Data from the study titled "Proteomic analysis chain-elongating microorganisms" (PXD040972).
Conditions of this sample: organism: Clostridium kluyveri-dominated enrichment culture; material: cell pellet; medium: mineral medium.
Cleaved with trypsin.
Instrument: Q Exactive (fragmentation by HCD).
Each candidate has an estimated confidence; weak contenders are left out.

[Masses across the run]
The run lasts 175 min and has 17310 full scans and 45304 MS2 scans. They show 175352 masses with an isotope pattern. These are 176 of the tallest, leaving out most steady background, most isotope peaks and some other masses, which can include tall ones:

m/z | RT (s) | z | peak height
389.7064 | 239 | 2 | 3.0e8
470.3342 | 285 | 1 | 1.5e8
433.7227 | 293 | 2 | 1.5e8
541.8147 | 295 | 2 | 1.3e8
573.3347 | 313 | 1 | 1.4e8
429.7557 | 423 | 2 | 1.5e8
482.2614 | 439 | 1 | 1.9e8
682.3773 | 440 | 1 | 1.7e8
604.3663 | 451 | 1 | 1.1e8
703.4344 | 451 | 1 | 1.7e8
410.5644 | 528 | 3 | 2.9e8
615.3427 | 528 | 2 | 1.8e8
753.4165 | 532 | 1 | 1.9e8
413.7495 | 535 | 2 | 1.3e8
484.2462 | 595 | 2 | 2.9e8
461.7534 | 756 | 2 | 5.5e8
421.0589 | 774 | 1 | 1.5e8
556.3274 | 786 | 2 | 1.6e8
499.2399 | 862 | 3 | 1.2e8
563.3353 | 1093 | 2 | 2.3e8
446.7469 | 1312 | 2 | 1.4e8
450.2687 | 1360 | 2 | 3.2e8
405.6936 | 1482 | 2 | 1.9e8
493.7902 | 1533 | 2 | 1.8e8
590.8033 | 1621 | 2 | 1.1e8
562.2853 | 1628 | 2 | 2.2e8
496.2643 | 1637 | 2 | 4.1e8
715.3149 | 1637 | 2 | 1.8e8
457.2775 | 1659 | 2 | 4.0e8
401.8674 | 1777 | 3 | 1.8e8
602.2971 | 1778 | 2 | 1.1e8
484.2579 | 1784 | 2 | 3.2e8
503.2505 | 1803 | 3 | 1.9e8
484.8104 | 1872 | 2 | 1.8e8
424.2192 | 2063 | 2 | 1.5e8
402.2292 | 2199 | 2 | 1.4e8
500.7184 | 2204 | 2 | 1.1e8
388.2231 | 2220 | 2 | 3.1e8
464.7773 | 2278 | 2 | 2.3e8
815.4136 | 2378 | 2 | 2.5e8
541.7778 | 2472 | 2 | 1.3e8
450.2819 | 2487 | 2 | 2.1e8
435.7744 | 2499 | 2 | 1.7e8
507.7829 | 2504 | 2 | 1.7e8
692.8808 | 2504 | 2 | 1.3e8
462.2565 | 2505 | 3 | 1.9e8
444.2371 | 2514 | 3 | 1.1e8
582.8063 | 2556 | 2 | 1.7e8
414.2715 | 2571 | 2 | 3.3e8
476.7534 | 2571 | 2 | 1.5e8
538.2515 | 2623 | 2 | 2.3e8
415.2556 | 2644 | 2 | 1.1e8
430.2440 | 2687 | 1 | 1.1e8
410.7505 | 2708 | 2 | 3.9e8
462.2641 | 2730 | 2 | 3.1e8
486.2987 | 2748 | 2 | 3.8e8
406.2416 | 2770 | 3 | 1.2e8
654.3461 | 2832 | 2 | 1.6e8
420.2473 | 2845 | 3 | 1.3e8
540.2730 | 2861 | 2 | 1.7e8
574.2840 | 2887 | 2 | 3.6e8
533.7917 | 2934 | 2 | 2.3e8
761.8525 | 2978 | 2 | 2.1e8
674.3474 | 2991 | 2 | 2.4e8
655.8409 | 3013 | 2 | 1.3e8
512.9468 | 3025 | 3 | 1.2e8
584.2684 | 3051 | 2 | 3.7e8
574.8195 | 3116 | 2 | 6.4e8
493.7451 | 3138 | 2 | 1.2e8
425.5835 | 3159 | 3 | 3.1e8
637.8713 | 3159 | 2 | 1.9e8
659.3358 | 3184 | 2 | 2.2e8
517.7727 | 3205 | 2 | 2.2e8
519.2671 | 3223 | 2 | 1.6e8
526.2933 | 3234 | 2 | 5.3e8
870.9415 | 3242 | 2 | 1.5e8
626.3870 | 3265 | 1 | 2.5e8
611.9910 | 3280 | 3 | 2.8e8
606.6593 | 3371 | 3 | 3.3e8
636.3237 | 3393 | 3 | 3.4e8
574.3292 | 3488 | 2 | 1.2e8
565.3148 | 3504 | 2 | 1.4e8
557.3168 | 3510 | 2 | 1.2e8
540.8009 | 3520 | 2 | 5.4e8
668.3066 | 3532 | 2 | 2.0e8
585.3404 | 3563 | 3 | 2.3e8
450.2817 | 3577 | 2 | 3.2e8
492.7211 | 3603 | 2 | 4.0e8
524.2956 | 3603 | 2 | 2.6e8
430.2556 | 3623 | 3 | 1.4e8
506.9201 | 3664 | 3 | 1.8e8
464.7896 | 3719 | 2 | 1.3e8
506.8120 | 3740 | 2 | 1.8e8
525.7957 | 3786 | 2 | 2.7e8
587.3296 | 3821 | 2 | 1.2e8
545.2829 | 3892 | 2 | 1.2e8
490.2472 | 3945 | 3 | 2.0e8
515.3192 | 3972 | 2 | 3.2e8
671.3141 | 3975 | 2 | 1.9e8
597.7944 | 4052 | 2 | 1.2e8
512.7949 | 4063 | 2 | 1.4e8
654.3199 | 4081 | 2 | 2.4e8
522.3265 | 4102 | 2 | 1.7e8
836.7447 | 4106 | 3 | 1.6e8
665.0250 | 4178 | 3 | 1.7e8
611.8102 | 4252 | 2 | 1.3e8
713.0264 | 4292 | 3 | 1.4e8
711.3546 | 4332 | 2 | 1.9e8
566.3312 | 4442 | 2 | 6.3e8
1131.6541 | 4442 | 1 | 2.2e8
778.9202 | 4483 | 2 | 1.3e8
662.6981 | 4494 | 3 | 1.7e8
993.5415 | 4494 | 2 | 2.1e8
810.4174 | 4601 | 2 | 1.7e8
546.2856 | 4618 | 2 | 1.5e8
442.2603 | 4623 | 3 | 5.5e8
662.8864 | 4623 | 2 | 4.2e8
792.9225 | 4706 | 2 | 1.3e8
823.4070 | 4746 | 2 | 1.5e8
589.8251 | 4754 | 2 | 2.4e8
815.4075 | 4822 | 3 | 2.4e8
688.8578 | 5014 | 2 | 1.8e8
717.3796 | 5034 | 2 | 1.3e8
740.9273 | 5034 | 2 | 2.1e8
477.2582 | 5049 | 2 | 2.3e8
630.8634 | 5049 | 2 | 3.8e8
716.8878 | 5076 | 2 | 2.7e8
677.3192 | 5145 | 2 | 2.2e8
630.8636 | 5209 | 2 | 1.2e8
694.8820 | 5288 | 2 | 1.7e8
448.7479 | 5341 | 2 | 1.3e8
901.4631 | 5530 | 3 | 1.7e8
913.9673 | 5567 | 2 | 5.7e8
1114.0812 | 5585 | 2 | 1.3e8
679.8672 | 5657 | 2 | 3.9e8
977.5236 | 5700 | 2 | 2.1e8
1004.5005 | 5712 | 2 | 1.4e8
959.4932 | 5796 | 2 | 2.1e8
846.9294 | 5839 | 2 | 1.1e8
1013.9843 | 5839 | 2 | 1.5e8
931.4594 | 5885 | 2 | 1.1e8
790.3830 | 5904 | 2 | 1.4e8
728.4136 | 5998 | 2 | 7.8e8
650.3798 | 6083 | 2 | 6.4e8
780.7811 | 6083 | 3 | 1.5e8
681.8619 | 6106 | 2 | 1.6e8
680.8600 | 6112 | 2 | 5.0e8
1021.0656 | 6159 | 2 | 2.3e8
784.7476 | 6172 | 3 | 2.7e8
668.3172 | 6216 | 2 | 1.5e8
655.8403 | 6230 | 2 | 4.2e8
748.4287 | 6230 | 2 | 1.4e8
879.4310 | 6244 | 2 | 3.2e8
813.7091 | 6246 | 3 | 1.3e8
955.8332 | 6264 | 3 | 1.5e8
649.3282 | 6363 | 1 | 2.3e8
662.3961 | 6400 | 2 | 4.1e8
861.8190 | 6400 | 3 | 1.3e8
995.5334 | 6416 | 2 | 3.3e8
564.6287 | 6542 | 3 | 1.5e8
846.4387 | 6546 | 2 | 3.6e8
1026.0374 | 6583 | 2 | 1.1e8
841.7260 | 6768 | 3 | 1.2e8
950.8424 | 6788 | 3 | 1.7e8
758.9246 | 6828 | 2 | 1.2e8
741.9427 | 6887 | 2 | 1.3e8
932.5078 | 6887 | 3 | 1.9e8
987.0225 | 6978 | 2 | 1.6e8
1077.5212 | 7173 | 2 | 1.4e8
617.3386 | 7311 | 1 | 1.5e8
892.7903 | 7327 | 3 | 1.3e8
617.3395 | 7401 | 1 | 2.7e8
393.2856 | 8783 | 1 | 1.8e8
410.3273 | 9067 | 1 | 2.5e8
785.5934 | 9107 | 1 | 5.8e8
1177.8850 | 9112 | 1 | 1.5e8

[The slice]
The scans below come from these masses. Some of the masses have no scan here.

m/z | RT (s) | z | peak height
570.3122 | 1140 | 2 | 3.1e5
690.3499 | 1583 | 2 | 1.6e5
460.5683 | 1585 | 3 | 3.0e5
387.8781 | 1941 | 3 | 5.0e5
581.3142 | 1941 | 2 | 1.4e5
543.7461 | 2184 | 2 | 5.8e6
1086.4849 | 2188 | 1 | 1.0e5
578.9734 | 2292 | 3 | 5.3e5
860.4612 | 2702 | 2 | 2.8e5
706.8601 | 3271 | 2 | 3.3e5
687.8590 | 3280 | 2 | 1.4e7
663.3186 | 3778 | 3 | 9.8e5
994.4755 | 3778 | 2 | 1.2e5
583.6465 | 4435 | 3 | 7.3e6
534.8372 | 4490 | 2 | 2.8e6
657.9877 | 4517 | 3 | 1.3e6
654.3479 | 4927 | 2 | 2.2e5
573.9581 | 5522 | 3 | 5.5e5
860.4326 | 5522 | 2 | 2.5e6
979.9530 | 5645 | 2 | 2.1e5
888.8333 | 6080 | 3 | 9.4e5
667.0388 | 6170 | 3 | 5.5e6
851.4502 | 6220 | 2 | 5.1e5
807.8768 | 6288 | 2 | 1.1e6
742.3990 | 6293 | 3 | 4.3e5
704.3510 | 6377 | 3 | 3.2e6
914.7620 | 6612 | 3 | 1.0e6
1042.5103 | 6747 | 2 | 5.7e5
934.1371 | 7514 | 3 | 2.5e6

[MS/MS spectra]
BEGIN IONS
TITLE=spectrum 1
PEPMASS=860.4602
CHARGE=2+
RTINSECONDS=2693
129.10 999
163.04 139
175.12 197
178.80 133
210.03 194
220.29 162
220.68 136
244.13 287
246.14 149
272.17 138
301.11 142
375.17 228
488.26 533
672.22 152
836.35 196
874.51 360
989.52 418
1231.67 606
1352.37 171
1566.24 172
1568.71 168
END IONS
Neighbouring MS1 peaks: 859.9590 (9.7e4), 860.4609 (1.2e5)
Explained peaks: 175.12 (y1) | 244.13 (internal DK) | 375.17 (b3) | 488.26 (b4) | 874.51 (y8) | 989.52 (y9) | 1231.67 (y11)
Best match: MDKINKDTTVGEVIR isolated at M+1
Match probability: 0.90

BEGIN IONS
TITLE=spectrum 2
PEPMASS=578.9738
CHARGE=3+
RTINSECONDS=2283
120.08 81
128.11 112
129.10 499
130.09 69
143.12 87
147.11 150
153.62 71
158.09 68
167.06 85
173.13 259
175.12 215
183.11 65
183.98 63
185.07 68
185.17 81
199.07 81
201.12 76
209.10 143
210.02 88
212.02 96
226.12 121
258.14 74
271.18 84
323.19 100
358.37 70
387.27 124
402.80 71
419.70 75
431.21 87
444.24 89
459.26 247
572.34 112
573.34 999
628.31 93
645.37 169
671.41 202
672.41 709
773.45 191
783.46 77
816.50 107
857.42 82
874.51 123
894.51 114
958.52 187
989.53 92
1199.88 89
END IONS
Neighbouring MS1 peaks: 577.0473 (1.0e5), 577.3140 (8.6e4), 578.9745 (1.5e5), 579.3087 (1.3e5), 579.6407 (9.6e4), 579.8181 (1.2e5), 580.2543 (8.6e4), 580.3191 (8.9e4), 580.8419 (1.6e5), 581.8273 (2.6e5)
Explained peaks: 158.09 (y1-NH3) | 175.12 (y1) | 199.07 (b2-CH4SO) | 258.14 (internal TVG) | 271.18 (y2-NH3) | 387.27 (y3) | 431.21 (b7^2) | 573.34 (y5) | 672.41 (y6) | 773.45 (y7) | 874.51 (y8) | 989.53 (y9)
Best match: M[Oxidation]DKINKDTTVGEVIR
Match probability: 0.99

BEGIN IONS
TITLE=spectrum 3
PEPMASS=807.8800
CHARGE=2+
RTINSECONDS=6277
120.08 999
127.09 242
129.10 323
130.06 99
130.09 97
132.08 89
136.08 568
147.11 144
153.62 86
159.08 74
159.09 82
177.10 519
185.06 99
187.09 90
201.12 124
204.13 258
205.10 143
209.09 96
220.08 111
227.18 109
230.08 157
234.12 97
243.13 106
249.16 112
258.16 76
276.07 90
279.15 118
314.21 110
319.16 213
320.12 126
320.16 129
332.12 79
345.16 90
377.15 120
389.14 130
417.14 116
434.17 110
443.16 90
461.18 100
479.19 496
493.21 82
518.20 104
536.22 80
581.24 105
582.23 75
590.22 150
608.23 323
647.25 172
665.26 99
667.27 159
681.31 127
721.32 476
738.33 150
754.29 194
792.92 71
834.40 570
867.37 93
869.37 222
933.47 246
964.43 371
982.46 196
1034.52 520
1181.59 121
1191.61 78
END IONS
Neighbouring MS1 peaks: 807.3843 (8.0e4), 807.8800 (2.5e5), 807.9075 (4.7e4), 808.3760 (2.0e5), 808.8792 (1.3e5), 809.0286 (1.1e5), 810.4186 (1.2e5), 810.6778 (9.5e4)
Explained peaks: 120.08 (Imm-F) | 129.10 (y1-H2O) | 130.09 (y1-NH3) | 147.11 (y1) | 177.10 (a2) | 187.09 (b2-H2O) | 201.12 (internal TV) | 204.13 (y2) | 205.10 (b2) | 227.18 (internal IL) | 230.08 (internal DN) | 243.13 (internal LE) | 276.07 (internal C[Carbamidomethyl]D) | 314.21 (internal TVI) | 319.16 (y3) | 320.12 (b3) | 377.15 (internal FDN) | 417.14 (b4-NH3) | 434.17 (b4) | 461.18 (y4-H2O) | 479.19 (y4) | 581.24 (b5) | 590.22 (y5-H2O) | 608.23 (y5) | 665.26 (b6-NH3) | 721.32 (y6) | 834.40 (y7) | 933.47 (y8) | 1034.52 (y9) | 1181.59 (y10)
Best match: GFDNFTVILEC[Carbamidomethyl]DGK
Match probability: 0.99

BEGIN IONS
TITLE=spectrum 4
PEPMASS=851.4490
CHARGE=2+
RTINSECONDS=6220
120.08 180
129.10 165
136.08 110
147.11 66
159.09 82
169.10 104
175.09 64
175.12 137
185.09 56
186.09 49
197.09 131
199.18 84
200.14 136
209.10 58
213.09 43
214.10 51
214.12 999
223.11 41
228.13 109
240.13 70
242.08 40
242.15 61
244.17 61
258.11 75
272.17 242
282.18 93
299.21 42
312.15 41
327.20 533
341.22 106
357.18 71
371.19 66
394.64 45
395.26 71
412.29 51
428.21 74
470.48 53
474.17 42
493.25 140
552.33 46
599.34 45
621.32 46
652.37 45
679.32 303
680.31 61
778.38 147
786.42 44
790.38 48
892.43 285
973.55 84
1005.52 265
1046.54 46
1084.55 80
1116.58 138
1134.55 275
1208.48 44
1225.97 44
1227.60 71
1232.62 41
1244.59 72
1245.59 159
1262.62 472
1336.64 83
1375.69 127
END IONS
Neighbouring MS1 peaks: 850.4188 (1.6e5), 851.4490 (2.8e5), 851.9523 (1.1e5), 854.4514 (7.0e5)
Explained peaks: 120.08 (Imm-F) | 175.12 (y1) | 197.09 (b2-NH3) | 200.14 (internal NL-CO) | 214.12 (b2) | 228.13 (internal NL) | 242.15 (internal IQ) | 258.11 (internal QE) | 299.21 (a3) | 327.20 (b3) | 341.22 (internal NLI) | 371.19 (internal IQE) | 493.25 (y4) | 679.32 (y6) | 778.38 (y7) | 892.43 (y8) | 1005.52 (y9) | 1134.55 (y10) | 1244.59 (y11-H2O) | 1245.59 (y11-NH3) | 1262.62 (y11) | 1375.69 (y12)
Best match: VNLIQEINVGEGNFR
Match probability: 0.99

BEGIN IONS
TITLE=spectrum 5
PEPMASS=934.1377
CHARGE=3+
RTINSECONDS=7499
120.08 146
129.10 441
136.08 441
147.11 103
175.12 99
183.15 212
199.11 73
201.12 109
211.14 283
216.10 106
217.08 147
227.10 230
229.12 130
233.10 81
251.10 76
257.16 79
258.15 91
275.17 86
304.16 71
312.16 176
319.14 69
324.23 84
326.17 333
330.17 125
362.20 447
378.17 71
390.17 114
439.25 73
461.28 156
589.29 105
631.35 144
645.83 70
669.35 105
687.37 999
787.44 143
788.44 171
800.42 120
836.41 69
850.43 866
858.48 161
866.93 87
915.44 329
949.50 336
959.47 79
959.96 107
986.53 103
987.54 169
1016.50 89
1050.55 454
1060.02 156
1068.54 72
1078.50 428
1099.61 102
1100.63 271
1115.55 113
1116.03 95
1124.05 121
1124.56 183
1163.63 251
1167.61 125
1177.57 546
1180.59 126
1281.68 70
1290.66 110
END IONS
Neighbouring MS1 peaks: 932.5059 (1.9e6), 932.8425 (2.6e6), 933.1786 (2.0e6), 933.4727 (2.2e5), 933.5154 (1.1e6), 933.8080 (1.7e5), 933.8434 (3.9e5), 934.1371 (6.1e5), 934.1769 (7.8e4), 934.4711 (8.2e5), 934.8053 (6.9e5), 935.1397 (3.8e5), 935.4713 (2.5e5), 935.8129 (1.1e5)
Explained peaks: 129.10 (y1-H2O) | 136.08 (Imm-Y) | 147.11 (y1) | 199.11 (internal PE-CO) | 201.12 (internal TV) | 216.10 (internal TN) | 217.08 (internal DT) | 227.10 (internal PE) | 229.12 (internal ID) | 233.10 (internal TM) | 257.16 (y2-H2O) | 258.15 (y2-NH3) | 275.17 (y2) | 312.16 (internal IDT-H2O) | 326.17 (internal PEV) | 330.17 (internal IDT) | 362.20 (y3) | 378.17 (internal DYV) | 390.17 (internal YPE) | 461.28 (y4) | 589.29 (b10^2) | 645.83 (b11^2) | 669.35 (y6-H2O) | 687.37 (y6) | 800.42 (b7) | 850.43 (y7) | 866.93 (b15-H2O^2) | 915.44 (b8) | 949.50 (y8) | 1050.55 (y9) | 1078.50 (b9) | 1163.63 (y10) | 1177.57 (b10) | 1290.66 (b11)
Best match: KIDDTNIDYVIDTMLTVYPEVSQK
Match probability: 0.99

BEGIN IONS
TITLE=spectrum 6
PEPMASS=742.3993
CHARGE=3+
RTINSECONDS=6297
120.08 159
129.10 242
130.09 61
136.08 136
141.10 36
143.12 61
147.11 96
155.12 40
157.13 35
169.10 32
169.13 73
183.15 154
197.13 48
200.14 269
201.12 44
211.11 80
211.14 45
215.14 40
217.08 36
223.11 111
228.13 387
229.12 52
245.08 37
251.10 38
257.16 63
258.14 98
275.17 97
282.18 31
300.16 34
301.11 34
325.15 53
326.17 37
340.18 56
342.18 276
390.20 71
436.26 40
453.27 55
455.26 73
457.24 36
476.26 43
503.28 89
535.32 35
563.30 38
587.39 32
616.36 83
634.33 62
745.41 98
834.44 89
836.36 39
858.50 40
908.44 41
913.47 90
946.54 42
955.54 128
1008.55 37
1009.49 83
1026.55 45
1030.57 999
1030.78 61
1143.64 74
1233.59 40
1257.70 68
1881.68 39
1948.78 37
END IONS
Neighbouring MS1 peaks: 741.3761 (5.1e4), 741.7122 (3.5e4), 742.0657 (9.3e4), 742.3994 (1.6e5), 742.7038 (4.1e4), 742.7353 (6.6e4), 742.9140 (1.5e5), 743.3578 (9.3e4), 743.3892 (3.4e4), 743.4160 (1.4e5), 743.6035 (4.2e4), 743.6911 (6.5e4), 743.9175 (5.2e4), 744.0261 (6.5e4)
Explained peaks: 129.10 (y1-H2O) | 130.09 (y1-NH3) | 141.10 (b3-H2O^2) | 147.11 (y1) | 200.14 (b2) | 257.16 (y2-H2O) | 258.14 (y2-NH3) | 275.17 (y2) | 282.18 (b3-NH3) | 300.16 (internal GIE) | 340.18 (internal PIE) | 390.20 (y3) | 453.27 (internal PIEL) | 457.24 (b9^2) | 503.28 (y4) | 616.36 (y5) | 745.41 (y6) | 858.50 (y7) | 913.47 (b9) | 955.54 (y8) | 1008.55 (b10-H2O) | 1026.55 (b10)
Best match: AKVNNTLDGIENPIELLDQK isolated at M+1
Match probability: 0.98

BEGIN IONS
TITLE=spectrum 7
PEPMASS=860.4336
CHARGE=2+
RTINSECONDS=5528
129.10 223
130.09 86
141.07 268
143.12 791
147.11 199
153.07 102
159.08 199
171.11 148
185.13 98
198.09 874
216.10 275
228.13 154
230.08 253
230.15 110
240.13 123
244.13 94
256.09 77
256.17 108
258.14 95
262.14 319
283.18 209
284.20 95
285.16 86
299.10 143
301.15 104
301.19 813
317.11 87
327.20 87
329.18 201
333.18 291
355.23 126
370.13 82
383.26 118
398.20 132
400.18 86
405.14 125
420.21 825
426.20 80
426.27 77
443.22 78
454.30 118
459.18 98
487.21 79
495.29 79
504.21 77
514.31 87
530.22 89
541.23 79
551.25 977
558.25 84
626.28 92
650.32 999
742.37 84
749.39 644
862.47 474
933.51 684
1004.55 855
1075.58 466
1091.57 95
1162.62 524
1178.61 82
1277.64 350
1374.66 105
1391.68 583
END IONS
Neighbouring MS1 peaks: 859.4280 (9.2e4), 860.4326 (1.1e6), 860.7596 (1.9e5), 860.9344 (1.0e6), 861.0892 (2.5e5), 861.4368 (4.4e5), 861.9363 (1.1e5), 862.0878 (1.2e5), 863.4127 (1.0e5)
Explained peaks: 129.10 (y1-H2O) | 130.09 (y1-NH3) | 141.07 (b2-H2O) | 147.11 (y1) | 159.08 (b2) | 198.09 (b3-H2O) | 216.10 (b3) | 240.13 (internal SGI-H2O) | 244.13 (y2-H2O) | 256.17 (internal AAL) | 258.14 (internal SGI) | 262.14 (y2) | 284.20 (internal ALV) | 285.16 (internal GIN) | 301.19 (a4) | 327.20 (internal AAAL) | 329.18 (b4) | 333.18 (y3) | 355.23 (internal AALV) | 383.26 (internal ALVV) | 400.18 (internal GIND) | 420.21 (y4) | 426.20 (b5-NH3) | 443.22 (b5) | 541.23 (b6-NH3) | 558.25 (b6) | 1091.57 (y11) | 1162.62 (y12) | 1277.64 (y13) | 1374.66 (y14-NH3) | 1391.68 (y14)
Best match: ASGINDAAAALVVM[Oxidation]SADK
Match probability: 0.99

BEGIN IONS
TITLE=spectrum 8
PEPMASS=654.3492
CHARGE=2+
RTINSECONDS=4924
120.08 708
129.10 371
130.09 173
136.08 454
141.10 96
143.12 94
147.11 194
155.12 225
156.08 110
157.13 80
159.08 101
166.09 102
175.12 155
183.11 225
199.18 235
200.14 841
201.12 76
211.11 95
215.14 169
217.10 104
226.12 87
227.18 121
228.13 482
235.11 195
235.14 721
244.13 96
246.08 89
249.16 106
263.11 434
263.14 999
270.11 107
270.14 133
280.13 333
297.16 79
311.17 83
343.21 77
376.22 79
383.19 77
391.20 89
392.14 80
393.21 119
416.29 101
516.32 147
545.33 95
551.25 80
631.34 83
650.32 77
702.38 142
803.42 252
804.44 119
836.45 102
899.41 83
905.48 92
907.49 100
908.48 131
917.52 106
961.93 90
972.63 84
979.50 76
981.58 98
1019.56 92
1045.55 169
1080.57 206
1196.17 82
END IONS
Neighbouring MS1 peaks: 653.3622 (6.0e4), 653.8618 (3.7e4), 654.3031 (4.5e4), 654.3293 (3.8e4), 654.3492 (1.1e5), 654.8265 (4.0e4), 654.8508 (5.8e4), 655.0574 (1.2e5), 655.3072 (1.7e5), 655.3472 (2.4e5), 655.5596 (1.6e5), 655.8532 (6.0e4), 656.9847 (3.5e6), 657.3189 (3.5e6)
Explained peaks: 136.08 (Imm-Y) | 175.12 (y1) | 200.14 (a2) | 211.11 (b2-NH3) | 228.13 (b2) | 391.20 (b3) | 516.32 (y4) | 905.48 (b8) | 917.52 (y8) | 1080.57 (y9)
Best match: INYSGKELLDR
Match probability: 0.50

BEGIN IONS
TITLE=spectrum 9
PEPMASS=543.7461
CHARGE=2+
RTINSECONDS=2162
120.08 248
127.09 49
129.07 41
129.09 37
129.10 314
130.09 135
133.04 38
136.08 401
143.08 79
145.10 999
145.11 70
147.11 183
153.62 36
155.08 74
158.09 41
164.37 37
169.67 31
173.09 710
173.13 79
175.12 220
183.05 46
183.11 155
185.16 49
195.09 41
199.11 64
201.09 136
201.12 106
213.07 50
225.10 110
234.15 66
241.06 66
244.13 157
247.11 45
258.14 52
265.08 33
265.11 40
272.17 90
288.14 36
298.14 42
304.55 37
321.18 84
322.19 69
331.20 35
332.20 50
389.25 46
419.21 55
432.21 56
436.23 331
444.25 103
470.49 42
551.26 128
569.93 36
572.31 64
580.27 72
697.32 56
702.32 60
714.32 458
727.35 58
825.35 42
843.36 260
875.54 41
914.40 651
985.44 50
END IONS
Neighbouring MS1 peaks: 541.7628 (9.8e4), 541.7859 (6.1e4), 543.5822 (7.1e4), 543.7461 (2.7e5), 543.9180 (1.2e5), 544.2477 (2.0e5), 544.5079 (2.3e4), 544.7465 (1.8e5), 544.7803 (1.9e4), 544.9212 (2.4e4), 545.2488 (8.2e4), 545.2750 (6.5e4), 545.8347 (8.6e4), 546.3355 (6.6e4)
Explained peaks: 120.08 (Imm-F) | 136.08 (Imm-Y) | 143.08 (internal AA) | 145.10 (a2) | 155.08 (b2-H2O) | 158.09 (y1-NH3) | 173.09 (b2) | 175.12 (y1) | 201.09 (internal AE) | 244.13 (b3) | 322.19 (y2) | 419.21 (y3-NH3) | 436.23 (y3) | 551.26 (y4) | 714.32 (y5) | 825.35 (y6-H2O) | 843.36 (y6) | 914.40 (y7) | 985.44 (y8)
Best match: TAAEYDNFR
Match probability: 0.99

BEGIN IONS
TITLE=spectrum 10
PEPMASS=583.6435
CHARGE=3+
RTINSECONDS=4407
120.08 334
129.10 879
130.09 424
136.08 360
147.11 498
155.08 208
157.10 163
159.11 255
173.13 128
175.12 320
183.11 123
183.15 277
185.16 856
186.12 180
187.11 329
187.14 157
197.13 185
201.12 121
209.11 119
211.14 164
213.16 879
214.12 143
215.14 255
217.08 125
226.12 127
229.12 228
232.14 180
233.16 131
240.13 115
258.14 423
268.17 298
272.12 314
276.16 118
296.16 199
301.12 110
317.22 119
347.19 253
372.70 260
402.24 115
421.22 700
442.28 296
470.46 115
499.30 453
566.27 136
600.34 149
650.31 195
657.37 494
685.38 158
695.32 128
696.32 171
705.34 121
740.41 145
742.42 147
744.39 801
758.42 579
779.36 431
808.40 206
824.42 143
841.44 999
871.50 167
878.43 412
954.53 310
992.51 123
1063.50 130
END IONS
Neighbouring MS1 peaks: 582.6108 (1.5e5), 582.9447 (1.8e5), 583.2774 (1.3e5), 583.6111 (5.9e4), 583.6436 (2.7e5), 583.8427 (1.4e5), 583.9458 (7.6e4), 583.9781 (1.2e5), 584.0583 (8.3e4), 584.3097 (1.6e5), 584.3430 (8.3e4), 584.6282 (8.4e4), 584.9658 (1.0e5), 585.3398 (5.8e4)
Explained peaks: 136.08 (Imm-Y) | 175.12 (y1) | 232.14 (y2) | 268.17 (internal GPL) | 272.12 (internal GVD) | 442.28 (y4) | 499.30 (y5) | 600.34 (y6) | 650.31 (b6) | 657.37 (y7) | 740.41 (y8-H2O) | 758.42 (y8) | 779.36 (b7) | 871.50 (y9) | 878.43 (b8)
Best match: KSGVDYEVITGTGPLGR
Match probability: 0.99

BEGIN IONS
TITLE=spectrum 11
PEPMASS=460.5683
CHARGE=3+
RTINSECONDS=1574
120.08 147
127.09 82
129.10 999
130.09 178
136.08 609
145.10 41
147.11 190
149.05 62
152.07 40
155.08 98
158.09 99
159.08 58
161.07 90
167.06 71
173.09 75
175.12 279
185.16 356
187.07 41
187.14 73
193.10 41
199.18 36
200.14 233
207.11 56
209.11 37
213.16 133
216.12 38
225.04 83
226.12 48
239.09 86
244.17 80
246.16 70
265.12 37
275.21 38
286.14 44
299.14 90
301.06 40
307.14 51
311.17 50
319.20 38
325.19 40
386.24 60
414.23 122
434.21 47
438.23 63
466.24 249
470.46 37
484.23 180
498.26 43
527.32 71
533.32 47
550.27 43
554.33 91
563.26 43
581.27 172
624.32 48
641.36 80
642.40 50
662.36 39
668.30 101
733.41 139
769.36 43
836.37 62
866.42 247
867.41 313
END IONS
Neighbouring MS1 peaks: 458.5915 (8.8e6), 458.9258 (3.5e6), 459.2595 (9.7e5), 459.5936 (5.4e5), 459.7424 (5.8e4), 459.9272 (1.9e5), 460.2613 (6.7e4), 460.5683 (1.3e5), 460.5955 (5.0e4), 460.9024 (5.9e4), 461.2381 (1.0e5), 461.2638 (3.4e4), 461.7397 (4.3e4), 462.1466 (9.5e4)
Explained peaks: 136.08 (Imm-Y) | 158.09 (y1-NH3) | 175.12 (y1) | 246.16 (y2) | 286.14 (internal GEV) | 386.24 (a4) | 414.23 (b4) | 466.24 (y4) | 527.32 (b5) | 563.26 (y5-H2O) | 581.27 (y5) | 641.36 (b6) | 668.30 (y6)
Best match: KGEVINASDGYAR
Match probability: 0.99

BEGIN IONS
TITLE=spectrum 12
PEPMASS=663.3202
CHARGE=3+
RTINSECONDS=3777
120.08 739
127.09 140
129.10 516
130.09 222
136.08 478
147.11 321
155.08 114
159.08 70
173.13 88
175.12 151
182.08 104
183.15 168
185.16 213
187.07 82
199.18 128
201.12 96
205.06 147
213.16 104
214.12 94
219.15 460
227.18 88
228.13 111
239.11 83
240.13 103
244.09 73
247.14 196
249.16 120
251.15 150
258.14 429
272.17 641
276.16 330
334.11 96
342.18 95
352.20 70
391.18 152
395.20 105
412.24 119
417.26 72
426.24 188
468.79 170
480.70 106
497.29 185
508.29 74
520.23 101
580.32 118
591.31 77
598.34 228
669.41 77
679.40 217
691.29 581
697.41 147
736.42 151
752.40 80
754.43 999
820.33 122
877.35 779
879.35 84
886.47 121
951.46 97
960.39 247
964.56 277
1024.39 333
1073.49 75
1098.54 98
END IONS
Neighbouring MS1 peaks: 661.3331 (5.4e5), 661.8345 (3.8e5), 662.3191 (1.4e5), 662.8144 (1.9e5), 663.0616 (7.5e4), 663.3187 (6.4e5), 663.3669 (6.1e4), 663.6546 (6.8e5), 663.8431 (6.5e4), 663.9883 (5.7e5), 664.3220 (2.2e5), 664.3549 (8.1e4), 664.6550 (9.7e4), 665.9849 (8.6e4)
Explained peaks: 120.08 (Imm-F) | 127.09 (internal GP-CO) | 129.10 (y1-H2O) | 130.09 (y1-NH3) | 147.11 (y1) | 155.08 (internal GP) | 159.08 (internal GE-CO) | 173.13 (internal TV-CO) | 185.16 (internal VI-CO) | 187.07 (internal GE) | 201.12 (internal TV) | 205.06 (internal M[Oxidation]G) | 213.16 (internal VI) | 219.15 (a2) | 239.11 (internal HT) | 244.09 (internal NE) | 247.14 (b2) | 251.15 (internal IH) | 258.14 (y2-H2O) | 276.16 (y2) | 334.11 (internal M[Oxidation]GE) | 352.20 (internal IHT) | 391.18 (y3) | 395.20 (internal HTVG) | 426.24 (b8^2) | 497.29 (b4) | 520.23 (y4) | 580.32 (b5-H2O) | 598.34 (b5) | 669.41 (a6) | 691.29 (y6) | 697.41 (b6) | 736.42 (b7-H2O) | 754.43 (b7) | 820.33 (y7) | 877.35 (y8) | 960.39 (y9-CH4SO) | 964.56 (b9) | 1024.39 (y9)
Best match: FVIHTVGPIM[Oxidation]GEGNEDEK
Match probability: 0.99

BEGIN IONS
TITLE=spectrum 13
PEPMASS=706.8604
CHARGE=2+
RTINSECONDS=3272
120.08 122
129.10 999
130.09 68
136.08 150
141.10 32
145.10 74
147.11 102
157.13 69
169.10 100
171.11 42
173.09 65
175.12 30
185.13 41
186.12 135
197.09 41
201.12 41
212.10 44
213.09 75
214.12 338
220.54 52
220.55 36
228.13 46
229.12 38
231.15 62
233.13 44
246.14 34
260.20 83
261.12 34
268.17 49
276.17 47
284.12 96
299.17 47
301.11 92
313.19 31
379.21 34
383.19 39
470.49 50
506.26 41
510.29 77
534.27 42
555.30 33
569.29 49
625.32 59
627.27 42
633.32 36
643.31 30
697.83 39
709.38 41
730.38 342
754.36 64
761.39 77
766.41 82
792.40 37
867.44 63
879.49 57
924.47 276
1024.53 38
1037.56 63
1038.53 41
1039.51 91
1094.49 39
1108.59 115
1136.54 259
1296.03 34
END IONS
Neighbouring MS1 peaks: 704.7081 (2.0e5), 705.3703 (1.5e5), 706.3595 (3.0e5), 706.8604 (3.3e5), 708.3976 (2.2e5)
Explained peaks: 120.08 (Imm-F) | 129.10 (y1-H2O) | 130.09 (y1-NH3) | 136.08 (Imm-Y) | 147.11 (y1) | 260.20 (y2) | 276.17 (b2) | 284.12 (internal PDA) | 383.19 (internal PDAV) | 510.29 (y4) | 625.32 (y5) | 627.27 (internal PDAVED) | 754.36 (y6) | 924.47 (y8) | 1039.51 (y9) | 1136.54 (y10)
Best match: FKPDAVEDSYIK isolated at M+1
Match probability: 0.99

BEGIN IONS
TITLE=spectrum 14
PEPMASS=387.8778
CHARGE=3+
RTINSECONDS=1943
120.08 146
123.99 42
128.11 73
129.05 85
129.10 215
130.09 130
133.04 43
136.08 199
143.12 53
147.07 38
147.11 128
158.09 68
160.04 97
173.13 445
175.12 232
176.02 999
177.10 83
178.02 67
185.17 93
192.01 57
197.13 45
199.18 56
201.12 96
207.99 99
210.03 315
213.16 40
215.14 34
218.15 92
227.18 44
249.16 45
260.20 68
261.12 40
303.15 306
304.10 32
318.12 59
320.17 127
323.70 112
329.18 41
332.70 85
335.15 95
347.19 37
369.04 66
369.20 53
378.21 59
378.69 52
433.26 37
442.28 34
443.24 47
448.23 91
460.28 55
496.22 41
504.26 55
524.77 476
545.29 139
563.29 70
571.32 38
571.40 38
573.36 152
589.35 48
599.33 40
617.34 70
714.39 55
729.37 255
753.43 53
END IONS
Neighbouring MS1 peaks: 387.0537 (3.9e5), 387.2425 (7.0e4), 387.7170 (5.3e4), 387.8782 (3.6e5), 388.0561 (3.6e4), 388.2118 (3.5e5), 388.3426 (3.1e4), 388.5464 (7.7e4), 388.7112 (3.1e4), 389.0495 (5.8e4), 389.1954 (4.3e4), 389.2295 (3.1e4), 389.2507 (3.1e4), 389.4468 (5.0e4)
Explained peaks: 133.04 (Imm-C(cam)) | 136.08 (Imm-Y) | 158.09 (y1-NH3) | 175.12 (y1) | 249.16 (a2) | 318.12 (y2-NH3) | 335.15 (y2) | 433.26 (b3) | 443.24 (y7^2) | 448.23 (y3) | 504.26 (internal YRPS) | 524.77 (y8^2) | 545.29 (y4) | 589.35 (a5) | 599.33 (b5-H2O) | 617.34 (b5) | 714.39 (b6) | 729.37 (y6)
Best match: IYRPSPLC[Carbamidomethyl]R
Match probability: 0.99

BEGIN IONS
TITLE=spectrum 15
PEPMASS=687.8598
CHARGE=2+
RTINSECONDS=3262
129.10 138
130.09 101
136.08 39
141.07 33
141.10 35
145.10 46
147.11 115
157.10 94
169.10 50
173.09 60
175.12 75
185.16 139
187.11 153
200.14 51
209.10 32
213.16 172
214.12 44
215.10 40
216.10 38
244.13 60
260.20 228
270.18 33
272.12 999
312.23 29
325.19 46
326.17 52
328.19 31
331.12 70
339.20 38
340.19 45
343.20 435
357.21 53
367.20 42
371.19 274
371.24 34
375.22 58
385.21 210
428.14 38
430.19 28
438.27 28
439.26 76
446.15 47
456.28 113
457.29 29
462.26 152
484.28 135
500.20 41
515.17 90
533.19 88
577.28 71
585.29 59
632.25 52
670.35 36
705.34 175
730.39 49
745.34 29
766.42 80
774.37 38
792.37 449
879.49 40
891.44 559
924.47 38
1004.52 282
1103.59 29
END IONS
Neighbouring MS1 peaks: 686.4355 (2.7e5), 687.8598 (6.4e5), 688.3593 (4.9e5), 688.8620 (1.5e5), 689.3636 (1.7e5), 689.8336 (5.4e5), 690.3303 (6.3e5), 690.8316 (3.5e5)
Explained peaks: 129.10 (a2) | 130.09 (y1-NH3) | 147.11 (y1) | 157.10 (b2) | 169.10 (internal VS-H2O) | 185.16 (internal VI-CO) | 187.11 (internal VS) | 213.16 (internal VI) | 215.10 (internal DV) | 216.10 (internal SGA) | 244.13 (a3) | 260.20 (y2) | 272.12 (b3) | 312.23 (internal VIV) | 328.19 (internal DVI) | 331.12 (internal SGAD) | 343.20 (a4) | 357.21 (y3-H2O) | 371.19 (b4) | 375.22 (y3) | 385.21 (internal GDVI) | 456.28 (a5) | 462.26 (y4) | 484.28 (b5) | 577.28 (y5) | 705.34 (y7) | 774.37 (y8-H2O) | 792.37 (y8) | 891.44 (y9) | 1004.52 (y10) | 1103.59 (y11)
Best match: VGDVIVSGADSDIK
Match probability: 0.99

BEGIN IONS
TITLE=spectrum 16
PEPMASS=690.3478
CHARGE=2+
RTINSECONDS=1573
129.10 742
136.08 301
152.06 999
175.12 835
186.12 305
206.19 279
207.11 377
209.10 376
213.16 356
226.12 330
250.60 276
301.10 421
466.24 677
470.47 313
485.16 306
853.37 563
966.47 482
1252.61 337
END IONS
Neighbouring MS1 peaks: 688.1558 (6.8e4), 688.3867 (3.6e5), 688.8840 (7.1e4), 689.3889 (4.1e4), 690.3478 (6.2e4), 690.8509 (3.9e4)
Explained peaks: 136.08 (Imm-Y) | 175.12 (y1) | 186.12 (b2) | 466.24 (y4) | 966.47 (y9)
Best match: KGEVINASDGYAR
Match probability: 0.90

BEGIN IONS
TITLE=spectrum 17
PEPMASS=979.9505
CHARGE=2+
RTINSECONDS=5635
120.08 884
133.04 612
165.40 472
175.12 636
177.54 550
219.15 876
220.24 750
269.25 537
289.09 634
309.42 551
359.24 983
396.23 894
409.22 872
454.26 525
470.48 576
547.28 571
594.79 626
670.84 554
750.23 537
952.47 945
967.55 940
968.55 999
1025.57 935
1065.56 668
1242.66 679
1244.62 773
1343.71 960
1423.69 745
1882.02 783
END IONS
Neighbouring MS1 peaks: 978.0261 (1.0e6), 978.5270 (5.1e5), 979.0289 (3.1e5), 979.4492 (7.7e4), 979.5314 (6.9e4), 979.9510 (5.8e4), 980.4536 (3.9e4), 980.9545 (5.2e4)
Explained peaks: 120.08 (Imm-F) | 133.04 (Imm-C(cam)) | 175.12 (y1) | 219.15 (a2) | 409.22 (y3) | 952.47 (y8) | 1065.56 (y9) | 1423.69 (y12)
Best match: FVC[Carbamidomethyl]QQDDIDEVTVFSR isolated at M+1
Match probability: 0.85

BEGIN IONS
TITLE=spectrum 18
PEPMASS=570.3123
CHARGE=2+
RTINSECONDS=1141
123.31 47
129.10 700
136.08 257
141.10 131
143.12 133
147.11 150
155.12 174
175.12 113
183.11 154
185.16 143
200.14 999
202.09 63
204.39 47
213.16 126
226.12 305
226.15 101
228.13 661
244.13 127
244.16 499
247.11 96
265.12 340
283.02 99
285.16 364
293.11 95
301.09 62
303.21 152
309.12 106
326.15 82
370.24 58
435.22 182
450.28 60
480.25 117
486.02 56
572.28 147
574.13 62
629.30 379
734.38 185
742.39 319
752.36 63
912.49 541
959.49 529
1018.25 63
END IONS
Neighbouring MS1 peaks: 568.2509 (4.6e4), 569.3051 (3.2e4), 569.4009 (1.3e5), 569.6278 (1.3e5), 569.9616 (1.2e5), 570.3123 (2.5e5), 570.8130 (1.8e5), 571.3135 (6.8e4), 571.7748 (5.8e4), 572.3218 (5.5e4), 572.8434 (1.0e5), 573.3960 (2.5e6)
Explained peaks: 129.10 (y1-H2O) | 147.11 (y1) | 200.14 (a2) | 228.13 (b2) | 285.16 (b3) | 435.22 (y5) | 572.28 (y6) | 629.30 (y7) | 742.39 (y8) | 912.49 (y10)
Best match: NIGIIGHSGSGK
Match probability: 0.99

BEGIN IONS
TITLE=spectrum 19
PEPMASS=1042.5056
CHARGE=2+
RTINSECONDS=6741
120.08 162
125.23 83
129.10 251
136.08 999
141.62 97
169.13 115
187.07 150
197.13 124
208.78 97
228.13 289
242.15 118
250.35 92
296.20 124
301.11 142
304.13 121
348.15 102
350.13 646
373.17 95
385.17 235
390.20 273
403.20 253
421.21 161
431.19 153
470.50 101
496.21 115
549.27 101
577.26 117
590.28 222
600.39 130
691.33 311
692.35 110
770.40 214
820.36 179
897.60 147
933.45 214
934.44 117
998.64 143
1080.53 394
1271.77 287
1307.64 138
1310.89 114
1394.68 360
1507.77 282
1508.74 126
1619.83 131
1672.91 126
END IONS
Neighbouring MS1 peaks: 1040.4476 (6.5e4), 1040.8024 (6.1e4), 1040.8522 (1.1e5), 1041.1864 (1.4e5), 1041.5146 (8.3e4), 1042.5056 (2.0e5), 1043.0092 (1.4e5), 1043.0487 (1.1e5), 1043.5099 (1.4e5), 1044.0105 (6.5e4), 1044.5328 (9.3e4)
Explained peaks: 120.08 (Imm-F) | 129.10 (y1-H2O) | 136.08 (Imm-Y) | 187.07 (b2) | 228.13 (internal VQ) | 242.15 (internal QI) | 350.13 (b3) | 373.17 (y3-NH3) | 390.20 (y3) | 431.19 (b4-H2O) | 549.27 (a5) | 577.26 (b5) | 590.28 (y5) | 691.33 (y6) | 820.36 (y7) | 933.45 (y8) | 1080.53 (y9) | 1307.64 (y11) | 1394.68 (y12) | 1507.77 (y13)
Best match: EGYVQISNIFLETAENEK
Match probability: 0.90

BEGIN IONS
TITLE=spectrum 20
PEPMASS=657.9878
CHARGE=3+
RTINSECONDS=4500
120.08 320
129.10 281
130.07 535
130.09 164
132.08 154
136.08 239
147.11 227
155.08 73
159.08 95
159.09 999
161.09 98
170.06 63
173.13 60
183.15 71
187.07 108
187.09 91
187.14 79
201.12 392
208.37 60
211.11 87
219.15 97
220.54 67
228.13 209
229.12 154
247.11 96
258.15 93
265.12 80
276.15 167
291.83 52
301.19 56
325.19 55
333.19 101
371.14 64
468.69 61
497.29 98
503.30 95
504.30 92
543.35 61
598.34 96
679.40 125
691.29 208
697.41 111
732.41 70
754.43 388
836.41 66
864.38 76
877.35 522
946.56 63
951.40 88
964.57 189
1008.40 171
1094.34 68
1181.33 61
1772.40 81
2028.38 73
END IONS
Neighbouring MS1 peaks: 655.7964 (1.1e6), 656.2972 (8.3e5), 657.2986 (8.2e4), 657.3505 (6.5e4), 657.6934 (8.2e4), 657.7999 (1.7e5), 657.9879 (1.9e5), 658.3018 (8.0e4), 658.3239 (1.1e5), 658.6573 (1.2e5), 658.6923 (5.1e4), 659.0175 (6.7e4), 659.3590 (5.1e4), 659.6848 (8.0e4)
Relative to scan 12, this peptide measures about 16.00 Da lighter. Shared peaks include that scan's b5, b6, b7, b9, y1, y2, y6 and y8. Shifted by that mass: that scan's y9 to 1008.40.
Explained peaks: 120.08 (Imm-F) | 129.10 (y1-H2O) | 130.07 (y2-NH3^2) | 130.09 (y1-NH3) | 147.11 (y1) | 155.08 (internal GP) | 159.08 (internal GE-CO) | 173.13 (internal TV-CO) | 187.07 (internal GE) | 187.09 (y3-H2O^2) | 201.12 (internal TV) | 219.15 (a2) | 258.15 (y2-H2O) | 276.15 (y2) | 497.29 (b4) | 598.34 (b5) | 679.40 (b6-H2O) | 691.29 (y6) | 697.41 (b6) | 754.43 (b7) | 877.35 (y8) | 946.56 (b9-H2O) | 964.57 (b9) | 1008.40 (y9)
Best match: FVIHTVGPIMGEGNEDEK
Match probability: 0.99

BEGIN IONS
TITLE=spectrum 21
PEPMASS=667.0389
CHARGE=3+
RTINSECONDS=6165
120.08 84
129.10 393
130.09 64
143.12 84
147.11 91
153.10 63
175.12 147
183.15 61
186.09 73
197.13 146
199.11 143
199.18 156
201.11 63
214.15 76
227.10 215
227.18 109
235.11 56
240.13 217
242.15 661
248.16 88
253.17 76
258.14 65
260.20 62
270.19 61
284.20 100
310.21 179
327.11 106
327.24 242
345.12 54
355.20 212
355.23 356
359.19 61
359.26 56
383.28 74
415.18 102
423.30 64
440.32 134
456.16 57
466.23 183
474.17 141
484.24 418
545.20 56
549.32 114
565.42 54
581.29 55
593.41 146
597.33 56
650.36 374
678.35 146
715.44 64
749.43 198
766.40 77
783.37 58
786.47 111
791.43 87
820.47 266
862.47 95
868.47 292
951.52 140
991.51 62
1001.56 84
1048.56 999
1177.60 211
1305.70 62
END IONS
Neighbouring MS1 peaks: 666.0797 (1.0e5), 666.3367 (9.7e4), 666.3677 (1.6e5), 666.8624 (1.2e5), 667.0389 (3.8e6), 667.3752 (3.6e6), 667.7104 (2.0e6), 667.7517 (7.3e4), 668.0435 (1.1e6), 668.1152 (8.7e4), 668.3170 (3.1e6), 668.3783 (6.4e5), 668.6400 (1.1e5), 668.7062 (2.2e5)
Explained peaks: 120.08 (Imm-F) | 175.12 (y1) | 214.15 (a3) | 242.15 (b3) | 270.19 (y2-H2O) | 284.20 (internal GIL) | 327.24 (a4) | 355.20 (internal PEK) | 355.23 (b4) | 484.24 (internal PEKE) | 549.32 (y4) | 650.36 (y5) | 749.43 (y6) | 766.40 (y13^2) | 820.47 (y7) | 1048.56 (y9) | 1177.60 (y10) | 1305.70 (y11)
Best match: AGILLPEKEPMAVTNFIR
Match probability: 0.99

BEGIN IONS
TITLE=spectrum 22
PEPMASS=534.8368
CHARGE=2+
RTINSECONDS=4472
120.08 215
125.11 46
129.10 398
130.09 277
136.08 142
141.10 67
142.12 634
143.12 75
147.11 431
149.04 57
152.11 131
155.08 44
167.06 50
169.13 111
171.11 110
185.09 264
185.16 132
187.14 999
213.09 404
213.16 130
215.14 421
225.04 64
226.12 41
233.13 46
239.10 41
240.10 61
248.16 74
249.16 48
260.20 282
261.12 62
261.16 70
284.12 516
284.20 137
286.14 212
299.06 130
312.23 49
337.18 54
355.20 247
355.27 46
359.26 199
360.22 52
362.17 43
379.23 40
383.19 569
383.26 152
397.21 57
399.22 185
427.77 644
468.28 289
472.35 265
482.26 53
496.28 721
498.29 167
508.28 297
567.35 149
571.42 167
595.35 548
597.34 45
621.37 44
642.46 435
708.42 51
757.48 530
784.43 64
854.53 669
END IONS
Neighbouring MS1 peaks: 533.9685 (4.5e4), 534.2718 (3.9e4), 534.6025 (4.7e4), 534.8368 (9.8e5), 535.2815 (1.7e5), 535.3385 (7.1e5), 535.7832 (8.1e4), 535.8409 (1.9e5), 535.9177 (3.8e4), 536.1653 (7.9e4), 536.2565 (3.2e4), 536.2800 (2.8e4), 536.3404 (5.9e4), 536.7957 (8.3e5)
Explained peaks: 129.10 (y1-H2O) | 130.09 (y1-NH3) | 147.11 (y1) | 187.14 (a2) | 215.14 (b2) | 260.20 (y2) | 284.12 (internal PDA) | 284.20 (a3) | 286.14 (internal DAV) | 312.23 (internal VLV) | 359.26 (y3) | 383.19 (internal PDAV) | 383.26 (internal AVLV) | 399.22 (internal DAVL) | 427.77 (y8^2) | 472.35 (y4) | 496.28 (internal PDAVL) | 571.42 (y5) | 595.35 (internal PDAVLV) | 642.46 (y6) | 757.48 (y7) | 854.53 (y8)
Best match: ITPDAVLVIK
Match probability: 0.99

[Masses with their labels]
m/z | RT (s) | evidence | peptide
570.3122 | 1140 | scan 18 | NIGIIGHSGSGK
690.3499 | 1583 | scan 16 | KGEVINASDGYAR
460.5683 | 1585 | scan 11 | KGEVINASDGYAR
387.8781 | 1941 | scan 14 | IYRPSPLC[Carbamidomethyl]R
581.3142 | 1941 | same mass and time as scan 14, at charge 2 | IYRPSPLC[Carbamidomethyl]R
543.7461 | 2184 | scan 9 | TAAEYDNFR
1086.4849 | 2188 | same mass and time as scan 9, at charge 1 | TAAEYDNFR
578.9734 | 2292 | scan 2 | M[Oxidation]DKINKDTTVGEVIR
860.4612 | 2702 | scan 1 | MDKINKDTTVGEVIR isolated at M+1
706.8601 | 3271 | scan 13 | FKPDAVEDSYIK isolated at M+1
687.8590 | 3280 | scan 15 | VGDVIVSGADSDIK
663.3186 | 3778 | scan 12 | FVIHTVGPIM[Oxidation]GEGNEDEK
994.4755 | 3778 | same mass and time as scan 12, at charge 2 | FVIHTVGPIM[Oxidation]GEGNEDEK
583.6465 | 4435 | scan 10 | KSGVDYEVITGTGPLGR
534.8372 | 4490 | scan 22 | ITPDAVLVIK
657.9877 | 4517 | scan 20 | FVIHTVGPIMGEGNEDEK
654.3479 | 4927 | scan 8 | INYSGKELLDR (only a guess)
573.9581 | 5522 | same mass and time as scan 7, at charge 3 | ASGINDAAAALVVM[Oxidation]SADK
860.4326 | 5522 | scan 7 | ASGINDAAAALVVM[Oxidation]SADK
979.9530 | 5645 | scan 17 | FVC[Carbamidomethyl]QQDDIDEVTVFSR isolated at M+1
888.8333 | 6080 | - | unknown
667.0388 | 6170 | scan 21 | AGILLPEKEPMAVTNFIR
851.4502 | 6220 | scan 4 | VNLIQEINVGEGNFR
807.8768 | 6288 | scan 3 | GFDNFTVILEC[Carbamidomethyl]DGK
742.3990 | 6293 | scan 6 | AKVNNTLDGIENPIELLDQK isolated at M+1
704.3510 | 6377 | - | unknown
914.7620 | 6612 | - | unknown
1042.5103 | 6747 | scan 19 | EGYVQISNIFLETAENEK
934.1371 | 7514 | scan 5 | KIDDTNIDYVIDTMLTVYPEVSQK